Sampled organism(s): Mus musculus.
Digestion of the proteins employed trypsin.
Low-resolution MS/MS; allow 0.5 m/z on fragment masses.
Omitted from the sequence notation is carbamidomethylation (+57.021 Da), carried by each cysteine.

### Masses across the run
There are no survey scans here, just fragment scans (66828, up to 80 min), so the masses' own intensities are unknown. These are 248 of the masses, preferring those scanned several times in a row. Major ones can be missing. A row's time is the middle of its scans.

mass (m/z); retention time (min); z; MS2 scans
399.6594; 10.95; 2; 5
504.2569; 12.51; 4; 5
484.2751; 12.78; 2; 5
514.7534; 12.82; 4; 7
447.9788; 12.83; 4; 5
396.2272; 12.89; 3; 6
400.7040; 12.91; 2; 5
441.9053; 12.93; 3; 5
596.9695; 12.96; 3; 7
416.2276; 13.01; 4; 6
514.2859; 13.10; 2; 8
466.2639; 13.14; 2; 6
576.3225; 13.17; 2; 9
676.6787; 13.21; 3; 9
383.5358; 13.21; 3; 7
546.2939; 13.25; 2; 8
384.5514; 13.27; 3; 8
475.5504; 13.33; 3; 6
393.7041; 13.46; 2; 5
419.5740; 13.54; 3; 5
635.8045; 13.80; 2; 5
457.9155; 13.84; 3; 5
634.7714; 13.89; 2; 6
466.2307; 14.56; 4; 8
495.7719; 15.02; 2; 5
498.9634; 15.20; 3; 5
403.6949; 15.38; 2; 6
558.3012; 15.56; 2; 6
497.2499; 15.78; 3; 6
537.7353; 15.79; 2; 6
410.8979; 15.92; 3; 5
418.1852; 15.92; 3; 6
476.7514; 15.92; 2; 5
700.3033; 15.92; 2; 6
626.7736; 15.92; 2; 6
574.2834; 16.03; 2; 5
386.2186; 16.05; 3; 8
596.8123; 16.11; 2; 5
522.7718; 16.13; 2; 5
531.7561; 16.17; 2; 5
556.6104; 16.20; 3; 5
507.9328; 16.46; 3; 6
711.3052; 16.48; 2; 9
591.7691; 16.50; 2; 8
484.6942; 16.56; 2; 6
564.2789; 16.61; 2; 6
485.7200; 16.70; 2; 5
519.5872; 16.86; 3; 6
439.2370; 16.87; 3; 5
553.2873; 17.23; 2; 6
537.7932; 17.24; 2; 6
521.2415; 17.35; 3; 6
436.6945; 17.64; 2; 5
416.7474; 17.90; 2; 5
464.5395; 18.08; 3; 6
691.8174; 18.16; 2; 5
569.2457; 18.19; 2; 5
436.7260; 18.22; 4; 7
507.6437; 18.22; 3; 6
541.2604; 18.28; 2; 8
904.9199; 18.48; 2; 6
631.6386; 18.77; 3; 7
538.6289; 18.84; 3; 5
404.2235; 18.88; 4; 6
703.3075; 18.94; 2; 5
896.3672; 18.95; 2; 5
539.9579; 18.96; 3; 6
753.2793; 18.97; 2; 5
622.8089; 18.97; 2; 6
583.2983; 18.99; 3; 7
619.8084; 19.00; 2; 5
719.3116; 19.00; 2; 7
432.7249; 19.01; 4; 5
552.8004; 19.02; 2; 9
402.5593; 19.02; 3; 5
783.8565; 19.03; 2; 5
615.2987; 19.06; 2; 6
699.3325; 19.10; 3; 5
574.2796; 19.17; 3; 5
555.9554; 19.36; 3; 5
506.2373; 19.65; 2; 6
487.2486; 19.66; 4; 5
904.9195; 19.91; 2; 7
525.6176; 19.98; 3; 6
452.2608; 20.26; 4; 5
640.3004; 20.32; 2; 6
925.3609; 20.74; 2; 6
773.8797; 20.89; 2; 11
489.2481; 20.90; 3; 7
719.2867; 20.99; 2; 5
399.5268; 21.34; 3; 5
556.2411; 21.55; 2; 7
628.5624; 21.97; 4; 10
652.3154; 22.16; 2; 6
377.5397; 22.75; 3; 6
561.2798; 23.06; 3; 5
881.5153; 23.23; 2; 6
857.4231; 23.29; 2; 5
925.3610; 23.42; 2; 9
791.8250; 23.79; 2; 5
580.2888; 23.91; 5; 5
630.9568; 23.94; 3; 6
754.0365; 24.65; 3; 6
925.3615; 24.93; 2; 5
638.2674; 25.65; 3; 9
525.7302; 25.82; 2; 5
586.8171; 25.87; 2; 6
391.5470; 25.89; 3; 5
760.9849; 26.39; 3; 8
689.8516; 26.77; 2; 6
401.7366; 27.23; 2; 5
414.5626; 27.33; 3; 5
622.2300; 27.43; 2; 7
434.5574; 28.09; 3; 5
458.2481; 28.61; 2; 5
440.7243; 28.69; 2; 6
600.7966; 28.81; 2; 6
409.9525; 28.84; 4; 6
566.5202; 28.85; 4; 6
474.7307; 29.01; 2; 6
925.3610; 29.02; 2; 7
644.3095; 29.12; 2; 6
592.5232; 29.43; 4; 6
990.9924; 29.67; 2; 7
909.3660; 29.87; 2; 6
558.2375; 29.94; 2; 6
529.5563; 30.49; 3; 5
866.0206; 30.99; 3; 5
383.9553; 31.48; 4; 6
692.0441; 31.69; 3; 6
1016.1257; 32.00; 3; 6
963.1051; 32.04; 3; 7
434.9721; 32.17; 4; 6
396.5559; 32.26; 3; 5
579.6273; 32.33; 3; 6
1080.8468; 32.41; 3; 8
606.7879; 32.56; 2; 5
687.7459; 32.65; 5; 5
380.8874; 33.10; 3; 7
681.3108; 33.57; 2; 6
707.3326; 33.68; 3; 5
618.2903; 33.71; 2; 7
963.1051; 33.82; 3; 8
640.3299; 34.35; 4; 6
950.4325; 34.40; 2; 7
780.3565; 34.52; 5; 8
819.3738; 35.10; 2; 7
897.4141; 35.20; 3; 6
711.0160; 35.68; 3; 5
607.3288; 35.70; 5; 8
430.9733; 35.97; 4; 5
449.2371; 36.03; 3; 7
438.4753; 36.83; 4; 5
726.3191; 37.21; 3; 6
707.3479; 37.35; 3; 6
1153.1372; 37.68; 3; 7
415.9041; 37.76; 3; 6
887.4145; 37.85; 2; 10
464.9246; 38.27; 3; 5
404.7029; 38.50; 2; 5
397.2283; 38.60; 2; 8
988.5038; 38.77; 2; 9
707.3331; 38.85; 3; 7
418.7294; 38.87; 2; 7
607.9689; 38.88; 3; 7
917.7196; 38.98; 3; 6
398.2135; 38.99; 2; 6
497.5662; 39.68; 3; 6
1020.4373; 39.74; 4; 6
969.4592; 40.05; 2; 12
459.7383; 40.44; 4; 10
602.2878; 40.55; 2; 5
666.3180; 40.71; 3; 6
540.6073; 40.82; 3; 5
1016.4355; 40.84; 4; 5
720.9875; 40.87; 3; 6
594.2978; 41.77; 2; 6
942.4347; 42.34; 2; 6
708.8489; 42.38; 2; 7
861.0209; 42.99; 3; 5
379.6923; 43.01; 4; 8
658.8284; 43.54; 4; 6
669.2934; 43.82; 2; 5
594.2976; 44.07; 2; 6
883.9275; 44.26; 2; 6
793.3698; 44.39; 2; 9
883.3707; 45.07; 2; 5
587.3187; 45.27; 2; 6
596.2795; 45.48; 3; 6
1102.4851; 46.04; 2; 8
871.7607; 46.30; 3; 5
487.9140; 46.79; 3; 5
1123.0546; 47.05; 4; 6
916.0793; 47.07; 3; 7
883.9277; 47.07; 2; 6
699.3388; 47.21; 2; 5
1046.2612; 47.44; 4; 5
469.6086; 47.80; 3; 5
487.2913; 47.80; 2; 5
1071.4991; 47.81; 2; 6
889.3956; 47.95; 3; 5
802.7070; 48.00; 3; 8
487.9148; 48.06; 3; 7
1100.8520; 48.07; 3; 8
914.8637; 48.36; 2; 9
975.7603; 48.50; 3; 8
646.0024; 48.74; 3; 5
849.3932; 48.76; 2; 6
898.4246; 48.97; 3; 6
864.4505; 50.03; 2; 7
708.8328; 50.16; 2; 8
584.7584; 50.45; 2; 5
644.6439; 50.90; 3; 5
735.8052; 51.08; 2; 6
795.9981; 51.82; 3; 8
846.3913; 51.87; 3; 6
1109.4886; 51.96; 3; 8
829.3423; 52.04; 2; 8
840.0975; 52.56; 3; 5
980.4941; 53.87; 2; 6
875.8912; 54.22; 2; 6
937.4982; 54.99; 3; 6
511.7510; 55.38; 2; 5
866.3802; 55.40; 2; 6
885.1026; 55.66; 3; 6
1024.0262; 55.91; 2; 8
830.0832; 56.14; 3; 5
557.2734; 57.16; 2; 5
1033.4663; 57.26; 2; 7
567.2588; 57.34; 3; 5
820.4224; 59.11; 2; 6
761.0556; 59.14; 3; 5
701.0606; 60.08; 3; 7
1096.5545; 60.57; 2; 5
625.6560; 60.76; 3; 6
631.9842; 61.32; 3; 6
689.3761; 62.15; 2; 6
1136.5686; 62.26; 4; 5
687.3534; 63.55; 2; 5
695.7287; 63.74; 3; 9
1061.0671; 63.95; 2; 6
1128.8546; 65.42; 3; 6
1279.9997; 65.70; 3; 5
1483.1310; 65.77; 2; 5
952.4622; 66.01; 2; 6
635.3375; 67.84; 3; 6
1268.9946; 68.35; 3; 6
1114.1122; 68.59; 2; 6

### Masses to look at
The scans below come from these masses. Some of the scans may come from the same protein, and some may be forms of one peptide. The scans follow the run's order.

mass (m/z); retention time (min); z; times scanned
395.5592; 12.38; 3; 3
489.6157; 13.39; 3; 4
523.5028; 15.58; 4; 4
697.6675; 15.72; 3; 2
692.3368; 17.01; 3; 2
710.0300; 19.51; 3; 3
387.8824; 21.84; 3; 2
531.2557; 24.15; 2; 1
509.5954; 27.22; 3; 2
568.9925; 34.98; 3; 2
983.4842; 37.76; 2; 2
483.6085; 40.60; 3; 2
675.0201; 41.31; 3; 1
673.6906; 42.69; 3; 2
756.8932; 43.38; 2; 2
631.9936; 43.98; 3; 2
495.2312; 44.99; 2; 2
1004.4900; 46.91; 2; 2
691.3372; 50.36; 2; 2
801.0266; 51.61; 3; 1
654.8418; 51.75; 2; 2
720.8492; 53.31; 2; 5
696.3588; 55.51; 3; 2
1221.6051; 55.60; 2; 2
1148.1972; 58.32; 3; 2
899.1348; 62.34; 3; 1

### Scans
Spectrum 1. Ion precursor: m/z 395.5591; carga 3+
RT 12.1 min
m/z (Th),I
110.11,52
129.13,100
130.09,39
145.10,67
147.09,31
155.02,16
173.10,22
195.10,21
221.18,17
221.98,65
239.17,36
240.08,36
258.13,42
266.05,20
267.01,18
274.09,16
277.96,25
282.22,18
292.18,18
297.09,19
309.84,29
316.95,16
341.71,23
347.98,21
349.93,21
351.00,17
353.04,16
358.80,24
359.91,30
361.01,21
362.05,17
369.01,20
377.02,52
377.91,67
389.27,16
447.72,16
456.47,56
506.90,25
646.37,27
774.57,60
Possible sequences:
1) TATHKEKLEK (secure)
Ions assigned:
m/z 129.13: y1-H2O
m/z 145.10: a2
m/z 774.57: y6
m/z 456.47: y7 2+
m/z 110.11: imm H
m/z 147.09: y1
m/z 646.37: y5
m/z 506.90: y8 2+
m/z 173.10: b2
m/z 195.10: y3 2+
m/z 274.09: b3
m/z 155.02: b2-H2O
m/z 389.27: y3

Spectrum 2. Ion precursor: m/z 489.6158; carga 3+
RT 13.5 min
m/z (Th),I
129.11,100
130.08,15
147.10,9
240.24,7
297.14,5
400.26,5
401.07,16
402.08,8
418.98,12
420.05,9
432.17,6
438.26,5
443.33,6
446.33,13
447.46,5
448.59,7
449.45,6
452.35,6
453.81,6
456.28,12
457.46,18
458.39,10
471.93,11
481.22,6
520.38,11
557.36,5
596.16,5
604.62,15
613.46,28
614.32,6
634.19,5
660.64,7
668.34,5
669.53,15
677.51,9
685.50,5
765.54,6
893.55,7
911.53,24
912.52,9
Possible sequences:
1) LKGEKPEKTATHK (secure)
Ions assigned:
m/z 129.11: y1-H2O
m/z 613.46: y11 2+
m/z 911.53: y8
m/z 604.62: y11-H2O 2+
m/z 456.28: y4 or y8 2+
m/z 520.38: y9 2+
m/z 147.10: y1
m/z 677.51: y12 2+
m/z 912.52: y8 M+1
m/z 438.26: y4-H2O
m/z 557.36: y5
m/z 400.26: a4
m/z 685.50: y6

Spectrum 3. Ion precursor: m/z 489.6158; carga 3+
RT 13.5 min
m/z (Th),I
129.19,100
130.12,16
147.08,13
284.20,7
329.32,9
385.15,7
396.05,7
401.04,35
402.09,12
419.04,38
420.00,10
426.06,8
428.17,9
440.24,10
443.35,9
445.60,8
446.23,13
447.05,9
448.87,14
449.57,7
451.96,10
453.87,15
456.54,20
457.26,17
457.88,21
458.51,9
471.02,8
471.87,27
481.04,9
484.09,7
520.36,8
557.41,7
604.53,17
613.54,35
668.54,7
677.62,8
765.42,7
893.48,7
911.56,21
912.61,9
The same precursor as scan 2 and at about the same time. The peaks in common include that scan's y1, y5, y8, y9 2+, y11 2+ and y12 2+.
Possible sequences:
1) LKGEKPEKTATHK (secure)
Ions assigned:
m/z 129.19: y1-H2O
m/z 613.54: y11 2+
m/z 911.56: y8
m/z 604.53: y11-H2O 2+
m/z 147.08: y1
m/z 451.96: y12 3+
m/z 912.61: y8 M+1
m/z 428.17: b4
m/z 677.62: y12 2+
m/z 520.36: y9 2+
m/z 385.15: y3
m/z 765.42: b7-NH3
m/z 557.41: y5
m/z 284.20: y2

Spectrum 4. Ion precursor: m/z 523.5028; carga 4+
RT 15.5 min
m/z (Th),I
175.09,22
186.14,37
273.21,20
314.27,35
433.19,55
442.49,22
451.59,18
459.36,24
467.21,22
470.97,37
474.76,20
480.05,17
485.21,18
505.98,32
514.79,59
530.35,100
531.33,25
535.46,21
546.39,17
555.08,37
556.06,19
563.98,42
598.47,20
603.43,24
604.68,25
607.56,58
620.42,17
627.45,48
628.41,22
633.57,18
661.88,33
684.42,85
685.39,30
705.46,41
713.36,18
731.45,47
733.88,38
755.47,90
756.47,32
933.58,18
Possible sequences:
1) KTTQSGQM[Oxidation]SGEGKAGPPGGGSR (secure)
Ions assigned:
m/z 530.35: y6
m/z 755.47: y9
m/z 684.42: y8
m/z 607.56: y14 2+
m/z 433.19: y5
m/z 627.45: y7
m/z 731.45: b7
m/z 563.98: y13 2+
m/z 470.97: y11 2+
m/z 756.47: y9 M+1
m/z 685.39: y8 M+1
m/z 531.33: y6 M+1
m/z 603.43: b6
m/z 459.36: b4
m/z 175.09: y1
m/z 442.49: y10 2+
m/z 628.41: y7 M+1
m/z 535.46: y12 2+
m/z 598.47: y14-H2O 2+
m/z 713.36: b7-H2O
m/z 546.39: b5

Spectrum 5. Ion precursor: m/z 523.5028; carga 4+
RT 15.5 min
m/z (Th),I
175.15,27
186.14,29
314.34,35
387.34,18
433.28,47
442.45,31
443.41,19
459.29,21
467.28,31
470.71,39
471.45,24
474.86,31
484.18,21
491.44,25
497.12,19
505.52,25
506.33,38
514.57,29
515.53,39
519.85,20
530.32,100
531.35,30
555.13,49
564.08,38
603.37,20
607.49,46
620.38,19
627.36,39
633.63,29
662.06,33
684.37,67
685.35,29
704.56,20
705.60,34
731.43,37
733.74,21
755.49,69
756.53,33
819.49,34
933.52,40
The same precursor as scan 4 and at about the same time. The peaks in common include scan 4's y6, y7, y8, y9, y10 2+, y11 2+, y13 2+ and y14 2+.
Possible sequences:
1) KTTQSGQM[Oxidation]SGEGKAGPPGGGSR (secure)
Ions assigned:
m/z 530.32: y6
m/z 755.49: y9
m/z 684.37: y8
m/z 433.28: y5
m/z 607.49: y14 2+
m/z 470.71: y11 2+
m/z 627.36: y7
m/z 564.08: y13 2+
m/z 731.43: b7
m/z 314.34: y11 3+ or y7 2+
m/z 756.53: y9 M+1
m/z 442.45: y10 2+
m/z 531.35: y6 M+1
m/z 685.35: y8 M+1
m/z 175.15: y1
m/z 459.29: b4
m/z 704.56: b14 2+
m/z 603.37: b6
m/z 497.12: y16 3+

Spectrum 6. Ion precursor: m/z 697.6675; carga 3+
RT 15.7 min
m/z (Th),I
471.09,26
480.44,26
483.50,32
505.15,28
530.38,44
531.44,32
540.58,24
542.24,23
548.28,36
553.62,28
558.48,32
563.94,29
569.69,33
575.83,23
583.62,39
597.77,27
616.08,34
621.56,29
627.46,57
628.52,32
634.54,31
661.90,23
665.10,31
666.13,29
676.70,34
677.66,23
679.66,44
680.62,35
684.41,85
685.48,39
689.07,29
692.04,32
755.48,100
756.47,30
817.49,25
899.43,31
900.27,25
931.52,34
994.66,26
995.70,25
The same neutral mass as scan 4, in a different charge state and at about the same time. Recurring here: scan 4's y6, y7, y8, y9, y11 2+ and y13 2+.
Possible sequences:
1) KTTQSGQM[Oxidation]SGEGKAGPPGGGSR (probable)
Ions assigned:
m/z 755.48: y9
m/z 684.41: y8
m/z 627.46: y7
m/z 530.38: y6
m/z 685.48: y8 M+1
m/z 931.52: y20 2+
m/z 692.04: precursor-H2O 3+
m/z 483.50: b9 2+
m/z 756.47: y9 M+1
m/z 621.56: y20 3+
m/z 563.94: y13 2+
m/z 471.09: y11 2+

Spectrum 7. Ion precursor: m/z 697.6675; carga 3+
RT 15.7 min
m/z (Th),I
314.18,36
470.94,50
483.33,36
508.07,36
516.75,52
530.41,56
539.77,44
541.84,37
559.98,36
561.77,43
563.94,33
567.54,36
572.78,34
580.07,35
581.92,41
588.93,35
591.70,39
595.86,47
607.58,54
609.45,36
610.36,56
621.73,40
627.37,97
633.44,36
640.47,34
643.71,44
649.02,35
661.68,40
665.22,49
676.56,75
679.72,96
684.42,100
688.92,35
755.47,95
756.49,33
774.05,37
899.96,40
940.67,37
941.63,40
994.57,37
The same precursor as scan 6 and at about the same time. Shared peaks include scan 6's b9 2+, y6, y7, y8, y9, y11 2+ and y13 2+.
Possible sequences:
1) KTTQSGQM[Oxidation]SGEGKAGPPGGGSR (probable)
Ions assigned:
m/z 684.42: y8
m/z 627.37: y7
m/z 755.47: y9
m/z 530.41: y6
m/z 607.58: y14 2+
m/z 470.94: y11 2+
m/z 940.67: y11
m/z 483.33: b9 2+
m/z 563.94: y13 2+
m/z 756.49: y9 M+1

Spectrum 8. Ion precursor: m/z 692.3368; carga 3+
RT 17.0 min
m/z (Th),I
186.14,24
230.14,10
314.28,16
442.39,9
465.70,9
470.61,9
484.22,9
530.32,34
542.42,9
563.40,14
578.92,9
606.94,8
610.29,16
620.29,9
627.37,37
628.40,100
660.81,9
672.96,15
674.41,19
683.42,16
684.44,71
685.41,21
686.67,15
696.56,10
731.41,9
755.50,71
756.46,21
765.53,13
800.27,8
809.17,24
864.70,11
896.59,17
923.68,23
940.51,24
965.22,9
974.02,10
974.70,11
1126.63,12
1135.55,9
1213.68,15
Against scan 6, this peptide measures about 15.99 Da lighter. The peaks in common include scan 6's y6, y7, y8 and y9. Moved by the same mass, divided by the ion's charge: scan 6's y20 2+ to 923.68.
Possible sequences:
1) KTTQSGQMSGEGKAGPPGGGSR (secure)
Ions assigned:
m/z 684.44: y8
m/z 755.50: y9
m/z 627.37: y7
m/z 530.32: y6
m/z 940.51: y11
m/z 809.17: y18 2+
m/z 923.68: y20 2+
m/z 756.46: y9 M+1
m/z 685.41: y8 M+1
m/z 686.67: precursor-H2O 3+
m/z 672.96: y15 2+
m/z 1213.68: y14
m/z 765.53: y17 2+
m/z 1126.63: y13
m/z 696.56: b14 2+
m/z 230.14: b2 or b4 2+
m/z 974.02: y21 2+
m/z 442.39: y10 2+ or b4-NH3
m/z 1135.55: b11
m/z 965.22: y21-H2O 2+
m/z 660.81: b13 2+
m/z 731.41: b7

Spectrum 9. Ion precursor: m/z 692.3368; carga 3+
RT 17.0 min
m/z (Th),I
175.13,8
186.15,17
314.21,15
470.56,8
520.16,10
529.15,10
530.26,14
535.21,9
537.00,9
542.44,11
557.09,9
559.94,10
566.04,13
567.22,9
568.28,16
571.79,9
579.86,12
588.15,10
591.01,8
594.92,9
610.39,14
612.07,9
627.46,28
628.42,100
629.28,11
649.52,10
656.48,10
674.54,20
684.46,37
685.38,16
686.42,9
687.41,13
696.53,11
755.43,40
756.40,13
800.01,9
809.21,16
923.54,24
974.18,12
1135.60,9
Same precursor as scan 8 and at about the same time. Recurring here: scan 8's b11, b14 2+, y6, y7, y8, y9, y18 2+ and y21 2+.
Possible sequences:
1) KTTQSGQMSGEGKAGPPGGGSR (probable)
Ions assigned:
m/z 628.42: b21-H2O 3+
m/z 755.43: y9
m/z 684.46: y8
m/z 627.46: y7
m/z 923.54: y20 2+ or y11-NH3
m/z 685.38: y8 M+1
m/z 809.21: y18 2+
m/z 568.28: b11 2+
m/z 530.26: y6
m/z 687.41: b14-H2O 2+
m/z 756.40: y9 M+1
m/z 974.18: y21 2+
m/z 696.53: b14 2+
m/z 535.21: y12 2+
m/z 1135.60: b11
m/z 800.01: y18-H2O 2+
m/z 175.13: y1

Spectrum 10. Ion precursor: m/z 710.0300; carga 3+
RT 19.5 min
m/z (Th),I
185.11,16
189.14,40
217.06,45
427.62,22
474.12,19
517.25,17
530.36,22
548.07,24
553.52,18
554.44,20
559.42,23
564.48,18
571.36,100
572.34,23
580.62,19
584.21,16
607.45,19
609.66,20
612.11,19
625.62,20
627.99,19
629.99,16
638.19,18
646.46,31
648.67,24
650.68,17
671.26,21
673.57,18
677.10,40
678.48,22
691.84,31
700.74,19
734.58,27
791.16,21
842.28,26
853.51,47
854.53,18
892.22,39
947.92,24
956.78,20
Possible sequences:
1) SEETTIDGKGKEPGKPPETK (secure)
Ions assigned:
m/z 571.36: y5
m/z 853.51: y8
m/z 217.06: b2
m/z 189.14: a2
m/z 677.10: y13 2+
m/z 892.22: y17 2+
m/z 734.58: y14 2+
m/z 648.67: y12 2+
m/z 548.07: b5
m/z 572.34: y5 M+1
m/z 791.16: y15 2+
m/z 956.78: y18 2+
m/z 627.99: b18 3+
m/z 474.12: y4
m/z 638.19: b12 2+ or y18 3+
m/z 854.53: y8 M+1
m/z 584.21: y11 2+

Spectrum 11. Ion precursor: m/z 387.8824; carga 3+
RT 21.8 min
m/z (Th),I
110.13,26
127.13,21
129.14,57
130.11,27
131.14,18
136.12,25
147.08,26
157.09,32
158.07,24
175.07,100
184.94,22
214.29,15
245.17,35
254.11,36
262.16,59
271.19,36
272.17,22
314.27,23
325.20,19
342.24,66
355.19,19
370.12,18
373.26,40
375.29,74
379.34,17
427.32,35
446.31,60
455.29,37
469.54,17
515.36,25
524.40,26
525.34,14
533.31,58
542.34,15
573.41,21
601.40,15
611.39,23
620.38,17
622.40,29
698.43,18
Possible sequences:
1) NRAISSSAISR (secure)
Ions assigned:
m/z 175.07: y1
m/z 375.29: y3
m/z 342.24: b3
m/z 446.31: y4
m/z 262.16: y2
m/z 533.31: y5
m/z 455.29: b4
m/z 254.11: b2-NH3
m/z 271.19: b2
m/z 245.17: y2-NH3
m/z 157.09: y1-H2O
m/z 524.40: y10 2+
m/z 515.36: y5-H2O or y10-H2O 2+
m/z 136.12: b2 2+
m/z 611.39: b6-H2O
m/z 314.27: a3
m/z 325.20: b3-NH3
m/z 620.38: y6
m/z 542.34: b5

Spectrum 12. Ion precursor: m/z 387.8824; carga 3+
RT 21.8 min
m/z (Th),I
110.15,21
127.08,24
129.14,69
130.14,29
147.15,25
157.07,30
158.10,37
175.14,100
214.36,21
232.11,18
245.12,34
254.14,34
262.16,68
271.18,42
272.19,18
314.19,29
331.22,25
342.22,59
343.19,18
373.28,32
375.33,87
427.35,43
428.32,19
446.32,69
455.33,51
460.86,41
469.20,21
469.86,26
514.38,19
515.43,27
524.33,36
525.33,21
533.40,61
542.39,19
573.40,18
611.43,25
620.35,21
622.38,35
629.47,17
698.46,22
Same precursor as scan 11 and at about the same time. The peaks in common include that scan's b5, y1, y2, y3, y4, y5, y6 and y10 2+.
Possible sequences:
1) NRAISSSAISR (secure)
Ions assigned:
m/z 175.14: y1
m/z 375.33: y3
m/z 446.32: y4
m/z 262.16: y2
m/z 533.40: y5
m/z 342.22: b3
m/z 455.33: b4
m/z 271.18: b2
m/z 524.33: y10 2+
m/z 254.14: b2-NH3
m/z 314.19: a3
m/z 515.43: y10-H2O 2+ or y5-H2O
m/z 620.35: y6
m/z 542.39: b5
m/z 629.47: b6

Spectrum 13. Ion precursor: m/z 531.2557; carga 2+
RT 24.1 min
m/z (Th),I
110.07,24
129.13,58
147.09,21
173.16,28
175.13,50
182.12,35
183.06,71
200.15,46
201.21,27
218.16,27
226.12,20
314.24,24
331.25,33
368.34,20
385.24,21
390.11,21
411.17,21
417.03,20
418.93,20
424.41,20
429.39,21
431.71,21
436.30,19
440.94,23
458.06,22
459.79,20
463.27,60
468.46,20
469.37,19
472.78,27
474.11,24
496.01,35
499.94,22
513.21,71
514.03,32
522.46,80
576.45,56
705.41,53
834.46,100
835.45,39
Possible sequences:
1) QVEELCQR (secure)
Ions assigned:
m/z 834.46: y6
m/z 522.46: precursor-H2O 2+
m/z 463.27: y3
m/z 576.45: y4
m/z 705.41: y5
m/z 175.13: y1
m/z 200.15: a2
m/z 835.45: y6 M+1

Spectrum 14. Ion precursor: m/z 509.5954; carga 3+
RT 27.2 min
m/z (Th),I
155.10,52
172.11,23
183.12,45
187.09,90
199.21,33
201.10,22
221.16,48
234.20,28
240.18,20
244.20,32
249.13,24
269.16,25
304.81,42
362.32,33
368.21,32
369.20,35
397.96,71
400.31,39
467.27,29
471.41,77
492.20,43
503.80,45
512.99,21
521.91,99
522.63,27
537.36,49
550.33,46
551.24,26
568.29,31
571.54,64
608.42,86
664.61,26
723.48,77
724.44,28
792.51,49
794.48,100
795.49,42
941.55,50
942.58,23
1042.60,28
Possible sequences:
1) QAGEVTFADAHRPK (secure)
Ions assigned:
m/z 794.48: y7
m/z 521.91: y9 2+
m/z 608.42: y5
m/z 723.48: y6
m/z 471.41: y8 2+
m/z 397.96: y7 2+
m/z 571.54: y10 2+
m/z 941.55: y8
m/z 537.36: y4
m/z 183.12: b2-NH3
m/z 503.80: precursor-H2O 3+
m/z 304.81: y5 2+
m/z 795.49: y7 M+1
m/z 400.31: y3
m/z 369.20: b4-NH3
m/z 362.32: y6 2+
m/z 244.20: y2
m/z 368.21: b4-H2O
m/z 568.29: b6-H2O
m/z 467.27: b5-H2O or y13 3+
m/z 724.44: y6 M+1
m/z 1042.60: y9
m/z 664.61: y12 2+
m/z 269.16: y4 2+
m/z 172.11: a2
m/z 942.58: y8 M+1
m/z 201.10: y3 2+
m/z 512.99: y9-H2O 2+
m/z 240.18: b3-NH3

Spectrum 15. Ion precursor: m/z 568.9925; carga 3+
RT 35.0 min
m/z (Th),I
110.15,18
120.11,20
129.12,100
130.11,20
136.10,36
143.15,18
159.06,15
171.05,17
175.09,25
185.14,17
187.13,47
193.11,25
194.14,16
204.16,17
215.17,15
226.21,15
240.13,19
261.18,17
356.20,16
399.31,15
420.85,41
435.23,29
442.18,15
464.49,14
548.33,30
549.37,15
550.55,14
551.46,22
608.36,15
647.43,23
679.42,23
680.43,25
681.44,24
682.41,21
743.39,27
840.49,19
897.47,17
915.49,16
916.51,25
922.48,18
Possible sequences:
1) QKAQKTPYIVLSGSGK (probable)
Ions assigned:
m/z 129.12: b2 2+ or y1-H2O
m/z 187.13: y2-NH3
m/z 136.10: imm Y
m/z 548.33: y6
m/z 435.23: y5
m/z 679.42: b12 2+
m/z 647.43: y7
m/z 240.13: b2-NH3
m/z 204.16: y2
m/z 464.49: b8-H2O 2+

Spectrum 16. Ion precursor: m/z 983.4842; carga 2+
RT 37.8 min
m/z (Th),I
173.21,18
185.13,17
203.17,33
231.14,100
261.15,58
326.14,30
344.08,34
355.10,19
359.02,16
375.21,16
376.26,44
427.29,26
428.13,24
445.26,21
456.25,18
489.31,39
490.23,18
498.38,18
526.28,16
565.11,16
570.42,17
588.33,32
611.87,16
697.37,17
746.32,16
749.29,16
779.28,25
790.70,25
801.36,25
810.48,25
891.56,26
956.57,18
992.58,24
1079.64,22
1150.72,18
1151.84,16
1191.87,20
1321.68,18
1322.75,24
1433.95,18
Possible sequences:
1) TEITAEGNASTTTTVIDNK (secure)
Ions assigned:
m/z 231.14: b2
m/z 261.15: y2
m/z 376.26: y3
m/z 489.31: y4
m/z 344.08: b3
m/z 203.17: a2
m/z 588.33: y5
m/z 326.14: b3-H2O
m/z 891.56: y8
m/z 427.29: b4-H2O
m/z 992.58: y9
m/z 1079.64: y10
m/z 445.26: b4
m/z 1321.68: y13
m/z 1150.72: y11
m/z 498.38: b5-H2O
m/z 570.42: y5-H2O
m/z 1151.84: y11 M+1

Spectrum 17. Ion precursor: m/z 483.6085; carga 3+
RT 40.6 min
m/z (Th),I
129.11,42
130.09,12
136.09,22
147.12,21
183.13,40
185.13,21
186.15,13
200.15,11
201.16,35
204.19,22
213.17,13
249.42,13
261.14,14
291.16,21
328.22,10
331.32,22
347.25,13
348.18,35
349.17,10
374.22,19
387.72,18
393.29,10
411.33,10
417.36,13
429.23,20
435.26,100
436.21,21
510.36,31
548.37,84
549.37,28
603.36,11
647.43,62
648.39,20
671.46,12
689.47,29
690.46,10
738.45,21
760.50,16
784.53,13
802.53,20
Relative to scan 15, this peptide measures about 256.15 Da lighter. The peaks in common include that scan's y2, y5, y6 and y7.
Possible sequences:
1) AQKTPYIVLSGSGK (secure)
Ions assigned:
m/z 435.26: y5
m/z 548.37: y6
m/z 647.43: y7
m/z 129.11: y1-H2O
m/z 183.13: b2-NH3
m/z 348.18: y4
m/z 689.47: b6 or y13 2+
m/z 549.37: y6 M+1
m/z 204.19: y2
m/z 136.09: imm Y
m/z 436.21: y5 M+1
m/z 147.12: y1
m/z 291.16: y3
m/z 648.39: y7 M+1
m/z 802.53: b7
m/z 429.23: b4
m/z 760.50: y8
m/z 784.53: b7-H2O
m/z 671.46: b6-H2O
m/z 200.15: b2
m/z 328.22: b3

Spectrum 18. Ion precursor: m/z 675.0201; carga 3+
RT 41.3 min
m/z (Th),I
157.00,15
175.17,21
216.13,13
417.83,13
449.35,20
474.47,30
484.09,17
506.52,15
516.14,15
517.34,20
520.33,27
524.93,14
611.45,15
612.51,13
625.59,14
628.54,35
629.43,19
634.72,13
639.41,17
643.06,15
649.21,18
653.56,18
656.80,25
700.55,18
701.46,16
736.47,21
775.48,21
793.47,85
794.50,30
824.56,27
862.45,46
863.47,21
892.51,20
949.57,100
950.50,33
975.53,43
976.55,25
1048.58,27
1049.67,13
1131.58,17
Possible sequences:
1) AN[Deamidated]GQSKGFALVGVGSEASSKK (probable)
Ions assigned:
m/z 949.57: y10
m/z 793.47: y8
m/z 862.45: b9
m/z 975.53: b10
m/z 950.50: y10 M+1
m/z 794.50: y8 M+1
m/z 520.33: y5
m/z 1048.58: y11
m/z 775.48: y8-H2O
m/z 863.47: b9 M+1
m/z 736.47: y7
m/z 892.51: y9
m/z 449.35: y4
m/z 1131.58: b12
m/z 524.93: y11 2+
m/z 216.13: a3
m/z 1049.67: y11 M+1

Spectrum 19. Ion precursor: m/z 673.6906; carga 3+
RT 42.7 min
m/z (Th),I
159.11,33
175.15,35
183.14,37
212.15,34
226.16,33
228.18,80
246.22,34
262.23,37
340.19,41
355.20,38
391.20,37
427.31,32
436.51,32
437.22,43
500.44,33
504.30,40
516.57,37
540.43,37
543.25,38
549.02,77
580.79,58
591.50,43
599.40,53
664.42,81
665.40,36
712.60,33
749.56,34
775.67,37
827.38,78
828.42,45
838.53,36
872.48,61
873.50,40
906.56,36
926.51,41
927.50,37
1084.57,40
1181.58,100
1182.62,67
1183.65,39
Possible sequences:
1) VKAPNKSLPSAVYCIEDK (secure)
Ions assigned:
m/z 1181.58: y10
m/z 664.42: y5
m/z 228.18: b2
m/z 827.38: y6
m/z 1182.62: y10 M+1
m/z 828.42: y6 M+1
m/z 591.50: y10 2+
m/z 926.51: y7
m/z 504.30: y4
m/z 1084.57: y9
m/z 543.25: y9 2+
m/z 391.20: y3
m/z 262.23: y2
m/z 665.40: y5 M+1
m/z 838.53: b8

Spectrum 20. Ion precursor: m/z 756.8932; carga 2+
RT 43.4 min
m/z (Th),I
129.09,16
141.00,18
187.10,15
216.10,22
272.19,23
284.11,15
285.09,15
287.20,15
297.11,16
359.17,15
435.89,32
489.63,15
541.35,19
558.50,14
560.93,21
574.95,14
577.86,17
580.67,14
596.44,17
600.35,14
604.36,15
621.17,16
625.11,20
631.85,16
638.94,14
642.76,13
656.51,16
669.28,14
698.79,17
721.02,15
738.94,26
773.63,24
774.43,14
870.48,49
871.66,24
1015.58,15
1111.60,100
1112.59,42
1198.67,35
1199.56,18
Possible sequences:
1) AGSVSPGSPPYLQPR (secure)
Ions assigned:
m/z 1111.60: y10
m/z 870.48: y7
m/z 1112.59: y10 M+1
m/z 1198.67: y11
m/z 435.89: y7 2+
m/z 871.66: y7 M+1
m/z 272.19: y2
m/z 216.10: b3
m/z 1199.56: y11 M+1
m/z 297.11: b4-H2O
m/z 129.09: b2
m/z 287.20: a4

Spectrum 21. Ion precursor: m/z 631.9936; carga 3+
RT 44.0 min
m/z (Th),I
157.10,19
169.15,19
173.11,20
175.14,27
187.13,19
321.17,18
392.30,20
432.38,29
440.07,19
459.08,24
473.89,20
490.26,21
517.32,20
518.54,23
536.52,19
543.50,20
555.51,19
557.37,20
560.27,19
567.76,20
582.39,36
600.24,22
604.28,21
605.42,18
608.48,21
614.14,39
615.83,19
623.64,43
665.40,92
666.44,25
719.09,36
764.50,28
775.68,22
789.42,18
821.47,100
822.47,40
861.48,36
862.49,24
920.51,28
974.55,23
Possible sequences:
1) ANGQSKGFALVGVGSEASSK (probable)
Ions assigned:
m/z 821.47: y9
m/z 665.40: y7
m/z 822.47: y9 M+1
m/z 861.48: b9
m/z 719.09: y15 2+
m/z 764.50: y8
m/z 920.51: y10
m/z 666.44: y7 M+1
m/z 862.49: b9 M+1
m/z 974.55: b10
m/z 608.48: y6 or y19 3+
m/z 392.30: y4
m/z 517.32: y11 2+
m/z 615.83: b13 2+
m/z 169.15: b2-NH3
m/z 321.17: y3

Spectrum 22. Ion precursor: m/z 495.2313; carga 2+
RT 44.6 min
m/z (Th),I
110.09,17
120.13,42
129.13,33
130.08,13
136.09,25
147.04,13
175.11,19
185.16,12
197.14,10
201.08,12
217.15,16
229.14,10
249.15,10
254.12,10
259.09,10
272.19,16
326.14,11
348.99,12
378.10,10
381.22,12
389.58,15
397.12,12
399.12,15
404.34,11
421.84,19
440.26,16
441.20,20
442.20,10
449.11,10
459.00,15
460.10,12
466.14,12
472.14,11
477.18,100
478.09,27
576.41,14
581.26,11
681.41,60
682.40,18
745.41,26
Possible sequences: unassigned

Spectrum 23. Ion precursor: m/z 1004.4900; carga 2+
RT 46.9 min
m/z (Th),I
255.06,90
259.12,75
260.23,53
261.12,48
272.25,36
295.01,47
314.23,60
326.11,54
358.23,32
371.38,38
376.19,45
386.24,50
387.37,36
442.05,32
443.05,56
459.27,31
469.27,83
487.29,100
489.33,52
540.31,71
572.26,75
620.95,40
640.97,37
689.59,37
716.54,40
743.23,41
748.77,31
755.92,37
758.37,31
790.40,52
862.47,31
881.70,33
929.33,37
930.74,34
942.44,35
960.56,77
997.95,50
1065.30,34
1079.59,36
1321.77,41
Compared with scan 16, the neutral mass is about 42.01 Da heavier. Recurring here: scan 16's y3, y4, y10 and y13. Shifted by that mass: that scan's b3 to 386.24, b4 to 487.29.
Possible sequences:
1) [Acetyl]-TEITAEGNASTTTTVIDNK (secure)
Ions assigned:
m/z 487.29: b4
m/z 255.06: b2-H2O
m/z 469.27: b4-H2O
m/z 540.31: b5-H2O or y10 2+
m/z 790.40: y7
m/z 489.33: y4
m/z 386.24: b3
m/z 376.19: y3
m/z 1321.77: y13
m/z 689.59: y6
m/z 929.33: b9
m/z 1079.59: y10
m/z 358.23: a3

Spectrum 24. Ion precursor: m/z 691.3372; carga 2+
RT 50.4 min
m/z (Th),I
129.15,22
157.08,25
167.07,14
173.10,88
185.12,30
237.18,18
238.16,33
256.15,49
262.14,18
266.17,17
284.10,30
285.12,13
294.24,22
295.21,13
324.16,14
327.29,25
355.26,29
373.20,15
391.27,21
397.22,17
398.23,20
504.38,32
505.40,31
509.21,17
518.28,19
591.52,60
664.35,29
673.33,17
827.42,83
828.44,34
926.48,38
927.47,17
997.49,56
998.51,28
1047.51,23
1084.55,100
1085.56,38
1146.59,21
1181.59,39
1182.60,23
Compared with scan 19, this peptide measures about 637.39 Da lighter. The peaks in common include scan 19's y3, y4, y5, y6, y7, y9, y10 and y10 2+.
Possible sequences:
1) SLPSAVYCIEDK (secure)
Ions assigned:
m/z 1084.55: y9
m/z 173.10: a2
m/z 827.42: y6
m/z 591.52: y10 2+
m/z 997.49: y8
m/z 1181.59: y10
m/z 1085.56: y9 M+1
m/z 926.48: y7
m/z 828.44: y6 M+1
m/z 504.38: y4
m/z 664.35: y5
m/z 998.51: y8 M+1
m/z 1182.60: y10 M+1
m/z 129.15: y1-H2O
m/z 391.27: y3
m/z 262.14: y2
m/z 927.47: y7 M+1
m/z 373.20: y3-H2O

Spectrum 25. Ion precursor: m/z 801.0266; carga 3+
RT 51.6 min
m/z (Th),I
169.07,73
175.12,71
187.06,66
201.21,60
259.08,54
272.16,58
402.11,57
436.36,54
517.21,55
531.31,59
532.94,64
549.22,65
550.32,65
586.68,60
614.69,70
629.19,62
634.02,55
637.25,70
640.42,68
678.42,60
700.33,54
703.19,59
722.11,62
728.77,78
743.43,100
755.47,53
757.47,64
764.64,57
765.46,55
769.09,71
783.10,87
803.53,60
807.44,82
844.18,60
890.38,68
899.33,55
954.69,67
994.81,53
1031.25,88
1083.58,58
Possible sequences:
1) EM[Oxidation]DTARTPLSEAEFEEIM[Oxidation]NR (probable)
Ions assigned:
m/z 807.44: y6
m/z 175.12: y1
m/z 637.25: y16 3+
m/z 549.22: y4
m/z 678.42: y5
m/z 531.31: y4-H2O
m/z 1083.58: y8
m/z 436.36: y3

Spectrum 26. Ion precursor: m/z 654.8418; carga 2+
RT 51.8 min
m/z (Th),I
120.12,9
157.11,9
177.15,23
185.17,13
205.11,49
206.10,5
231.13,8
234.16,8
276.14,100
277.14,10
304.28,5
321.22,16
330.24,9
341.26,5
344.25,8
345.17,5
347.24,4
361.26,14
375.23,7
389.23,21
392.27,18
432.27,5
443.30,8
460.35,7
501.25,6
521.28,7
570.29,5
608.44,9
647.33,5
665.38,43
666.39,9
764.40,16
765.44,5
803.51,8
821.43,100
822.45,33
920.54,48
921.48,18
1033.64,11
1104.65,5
Compared with scan 21, this peptide measures about 585.29 Da lighter. Recurring here: that scan's y3, y4, y7, y8, y9 and y10. Shifted by that mass: that scan's b9 to 276.14 (b3 here), b10 to 389.23 (b4 here).
Possible sequences:
1) GFALVGVGSEASSK (secure)
Ions assigned:
m/z 821.43: y9
m/z 276.14: b3
m/z 205.11: b2
m/z 920.54: y10
m/z 665.38: y7
m/z 822.45: y9 M+1
m/z 177.15: a2
m/z 389.23: b4
m/z 392.27: y4
m/z 921.48: y10 M+1
m/z 321.22: y3
m/z 764.40: y8
m/z 361.26: a4
m/z 1033.64: y11
m/z 666.39: y7 M+1
m/z 120.12: imm F
m/z 608.44: y6
m/z 803.51: y9-H2O
m/z 234.16: y2
m/z 460.35: a5
m/z 375.23: y4-NH3
m/z 521.28: y5
m/z 304.28: y3-NH3
m/z 765.44: y8 M+1
m/z 1104.65: y12
m/z 647.33: y7-H2O

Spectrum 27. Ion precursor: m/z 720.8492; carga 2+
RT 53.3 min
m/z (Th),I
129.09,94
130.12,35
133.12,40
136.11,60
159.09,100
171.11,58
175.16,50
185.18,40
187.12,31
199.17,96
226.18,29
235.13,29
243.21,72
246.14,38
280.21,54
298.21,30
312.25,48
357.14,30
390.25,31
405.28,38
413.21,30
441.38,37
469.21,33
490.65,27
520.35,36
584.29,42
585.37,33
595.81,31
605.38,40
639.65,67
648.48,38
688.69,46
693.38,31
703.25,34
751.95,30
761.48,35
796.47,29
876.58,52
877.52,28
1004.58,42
Possible sequences:
1) VSWQDLKDFM[Oxidation]R (probable)
Ions assigned:
m/z 175.16: y1
m/z 584.29: y4
m/z 469.21: y3
m/z 187.12: b2
m/z 413.21: y6 2+
m/z 357.14: y5 2+

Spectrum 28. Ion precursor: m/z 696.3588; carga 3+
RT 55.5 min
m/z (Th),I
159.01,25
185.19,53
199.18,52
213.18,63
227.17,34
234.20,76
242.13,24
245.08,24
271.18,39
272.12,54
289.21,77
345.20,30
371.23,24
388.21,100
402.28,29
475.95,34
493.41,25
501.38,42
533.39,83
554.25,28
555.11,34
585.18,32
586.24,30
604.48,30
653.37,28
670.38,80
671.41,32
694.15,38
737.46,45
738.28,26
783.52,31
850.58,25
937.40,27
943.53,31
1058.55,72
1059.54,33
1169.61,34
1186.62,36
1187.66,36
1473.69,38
Possible sequences:
1) CKVLISSLQDCLHGIESK (secure)
Ions assigned:
m/z 388.21: b3
m/z 533.39: y5
m/z 670.38: y6
m/z 289.21: b2
m/z 234.20: y2
m/z 1058.55: y9
m/z 272.12: b2-NH3
m/z 737.46: y13 2+
m/z 501.38: b4
m/z 271.18: b2-H2O
m/z 694.15: y12 2+
m/z 1473.69: y13
m/z 1186.62: y10
m/z 1059.54: y9 M+1
m/z 671.41: y6 M+1
m/z 783.52: y7
m/z 943.53: y8
m/z 850.58: y15 2+
m/z 371.23: b3-NH3
m/z 242.13: b4-H2O 2+

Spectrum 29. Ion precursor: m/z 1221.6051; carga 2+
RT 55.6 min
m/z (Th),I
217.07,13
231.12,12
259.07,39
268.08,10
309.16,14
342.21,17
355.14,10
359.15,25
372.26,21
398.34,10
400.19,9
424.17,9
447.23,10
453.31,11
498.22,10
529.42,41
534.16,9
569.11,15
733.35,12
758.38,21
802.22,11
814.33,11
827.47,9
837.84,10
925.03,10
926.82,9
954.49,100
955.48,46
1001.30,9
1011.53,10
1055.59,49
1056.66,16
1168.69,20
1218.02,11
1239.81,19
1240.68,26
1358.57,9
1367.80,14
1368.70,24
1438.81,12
Possible sequences:
1) EELVSSEDDAQALTPVTQGLPSR (secure)
Ions assigned:
m/z 954.49: y9
m/z 1055.59: y10
m/z 955.48: y9 M+1
m/z 529.42: y5
m/z 259.07: b2
m/z 359.15: y3
m/z 372.26: b3
m/z 758.38: y7
m/z 1168.69: y11
m/z 1239.81: y12
m/z 342.21: y3-NH3
m/z 1056.66: y10 M+1
m/z 1367.80: y13
m/z 1438.81: y14
m/z 231.12: a2
m/z 453.31: b4-H2O
m/z 355.14: b3-NH3

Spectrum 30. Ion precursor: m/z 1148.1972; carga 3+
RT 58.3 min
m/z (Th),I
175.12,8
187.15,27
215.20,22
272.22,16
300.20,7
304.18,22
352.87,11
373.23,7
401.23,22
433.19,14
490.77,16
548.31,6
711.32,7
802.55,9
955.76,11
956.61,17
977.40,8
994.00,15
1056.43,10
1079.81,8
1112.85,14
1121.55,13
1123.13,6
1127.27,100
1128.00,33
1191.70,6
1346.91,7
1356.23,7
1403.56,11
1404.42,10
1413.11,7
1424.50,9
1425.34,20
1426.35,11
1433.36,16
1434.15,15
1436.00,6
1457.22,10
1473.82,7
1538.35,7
Possible sequences:
1) TLGEIPTYGLAGNREEQEELM[Oxidation]DFERDEER (probable)
Ions assigned:
m/z 1127.27: y17-NH3 2+
m/z 187.15: a2
m/z 304.18: y2
m/z 215.20: b2
m/z 401.23: b4
m/z 490.77: y7 2+
m/z 272.22: b3
m/z 433.19: y3
m/z 352.87: y5 2+
m/z 175.12: y1
m/z 977.40: y24 3+
m/z 373.23: a4

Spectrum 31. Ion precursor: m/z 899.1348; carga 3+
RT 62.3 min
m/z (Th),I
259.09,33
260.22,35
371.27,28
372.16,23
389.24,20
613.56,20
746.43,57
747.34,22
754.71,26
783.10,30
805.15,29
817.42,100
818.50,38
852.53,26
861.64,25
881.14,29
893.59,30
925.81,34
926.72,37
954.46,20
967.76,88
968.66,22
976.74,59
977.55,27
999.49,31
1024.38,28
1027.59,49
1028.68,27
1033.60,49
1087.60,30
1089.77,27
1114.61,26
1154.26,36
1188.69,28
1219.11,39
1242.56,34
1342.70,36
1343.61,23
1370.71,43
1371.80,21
Possible sequences:
1) RSQSASEAPLSQQHTLETLLEEIK (secure)
Ions assigned:
m/z 817.42: b8
m/z 976.74: b18 2+
m/z 746.43: b7 or y20 3+
m/z 1027.59: b10
m/z 1370.71: b13
m/z 818.50: b8 M+1
m/z 1154.26: b21 2+
m/z 260.22: y2
m/z 1242.56: b12
m/z 925.81: b17 2+
m/z 1087.60: y9
m/z 805.15: b15 2+
m/z 371.27: y3-H2O
m/z 1188.69: y10
m/z 1024.38: b19-H2O 2+ or b19-NH3 2+
m/z 1089.77: b20 2+
m/z 1028.68: b10 M+1
m/z 1114.61: b11
m/z 754.71: b14 2+
m/z 852.53: b16-H2O 2+
m/z 861.64: b16 2+
m/z 1371.80: b13 M+1
m/z 389.24: y3

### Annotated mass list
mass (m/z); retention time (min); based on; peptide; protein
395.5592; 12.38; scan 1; TATHKEKLEK; Trdn
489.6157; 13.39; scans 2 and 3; LKGEKPEKTATHK; Trdn
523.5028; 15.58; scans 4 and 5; KTTQSGQM[Oxidation]SGEGKAGPPGGGSR; Cpsf6
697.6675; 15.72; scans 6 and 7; KTTQSGQM[Oxidation]SGEGKAGPPGGGSR; Cpsf6
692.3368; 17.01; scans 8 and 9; KTTQSGQMSGEGKAGPPGGGSR; Cpsf6
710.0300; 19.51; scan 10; SEETTIDGKGKEPGKPPETK; Trdn
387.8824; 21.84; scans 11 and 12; NRAISSSAISR; Cpsf6
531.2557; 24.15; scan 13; QVEELCQR; Rnf40
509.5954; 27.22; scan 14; QAGEVTFADAHRPK; Srsf5
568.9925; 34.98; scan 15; QKAQKTPYIVLSGSGK; Sart1
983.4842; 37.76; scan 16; TEITAEGNASTTTTVIDNK; Trdn
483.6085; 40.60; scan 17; AQKTPYIVLSGSGK; Sart1
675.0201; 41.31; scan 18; AN[Deamidated]GQSKGFALVGVGSEASSKK; Cpsf6
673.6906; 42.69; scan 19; VKAPNKSLPSAVYCIEDK; Sart1
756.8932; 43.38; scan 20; AGSVSPGSPPYLQPR; Tns2
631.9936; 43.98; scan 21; ANGQSKGFALVGVGSEASSK; Cpsf6
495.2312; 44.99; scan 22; unknown; -
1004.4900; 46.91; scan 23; [Acetyl]-TEITAEGNASTTTTVIDNK; Trdn
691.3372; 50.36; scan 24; SLPSAVYCIEDK; Sart1
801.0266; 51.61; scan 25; EM[Oxidation]DTARTPLSEAEFEEIM[Oxidation]NR; Cpsf6
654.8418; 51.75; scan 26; GFALVGVGSEASSK; Cpsf6
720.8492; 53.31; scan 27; VSWQDLKDFM[Oxidation]R; Srsf5
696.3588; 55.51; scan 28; CKVLISSLQDCLHGIESK; Cpsf6
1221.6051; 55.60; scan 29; EELVSSEDDAQALTPVTQGLPSR; Rnf40
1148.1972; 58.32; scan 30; TLGEIPTYGLAGNREEQEELM[Oxidation]DFERDEER; Sart1
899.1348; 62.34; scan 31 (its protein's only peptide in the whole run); RSQSASEAPLSQQHTLETLLEEIK; Coro6 (rests on one peptide)

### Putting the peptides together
- Scans 1, 2, 3, 10, 16 and 23: 4 peptides of Triadin (Trdn, E9Q9K5). These scans cover residues 2-20, 175-192 and 335-354 of its 693 residues.
- Scans 4, 5, 6, 7, 8, 9, 11, 12, 18, 21, 25, 26 and 28: 7 peptides of Cleavage and polyadenylation specificity factor subunit 6 (Cpsf6, Q6NVF9). These scans cover residues 119-139, 173-194, 401-431 and 466-483 of its 551 residues.
- Scans 13 and 29: 2 peptides of E3 ubiquitin-protein ligase BRE1B (Rnf40, Q3U319). These scans cover residues 205-212 and 580-602 of its 1001 residues.
- Scans 14 and 27: 2 peptides of Serine/arginine-rich splicing factor 5 (Srsf5, O35326). These scans cover residues 119-143 of its 269 residues.
- Scans 15, 17, 19, 24 and 30: 5 peptides of U4/U6.U5 tri-snRNP-associated protein 1 (Sart1, Q9Z315). These scans cover residues 568-596, 667-684 and 782-797 of its 806 residues.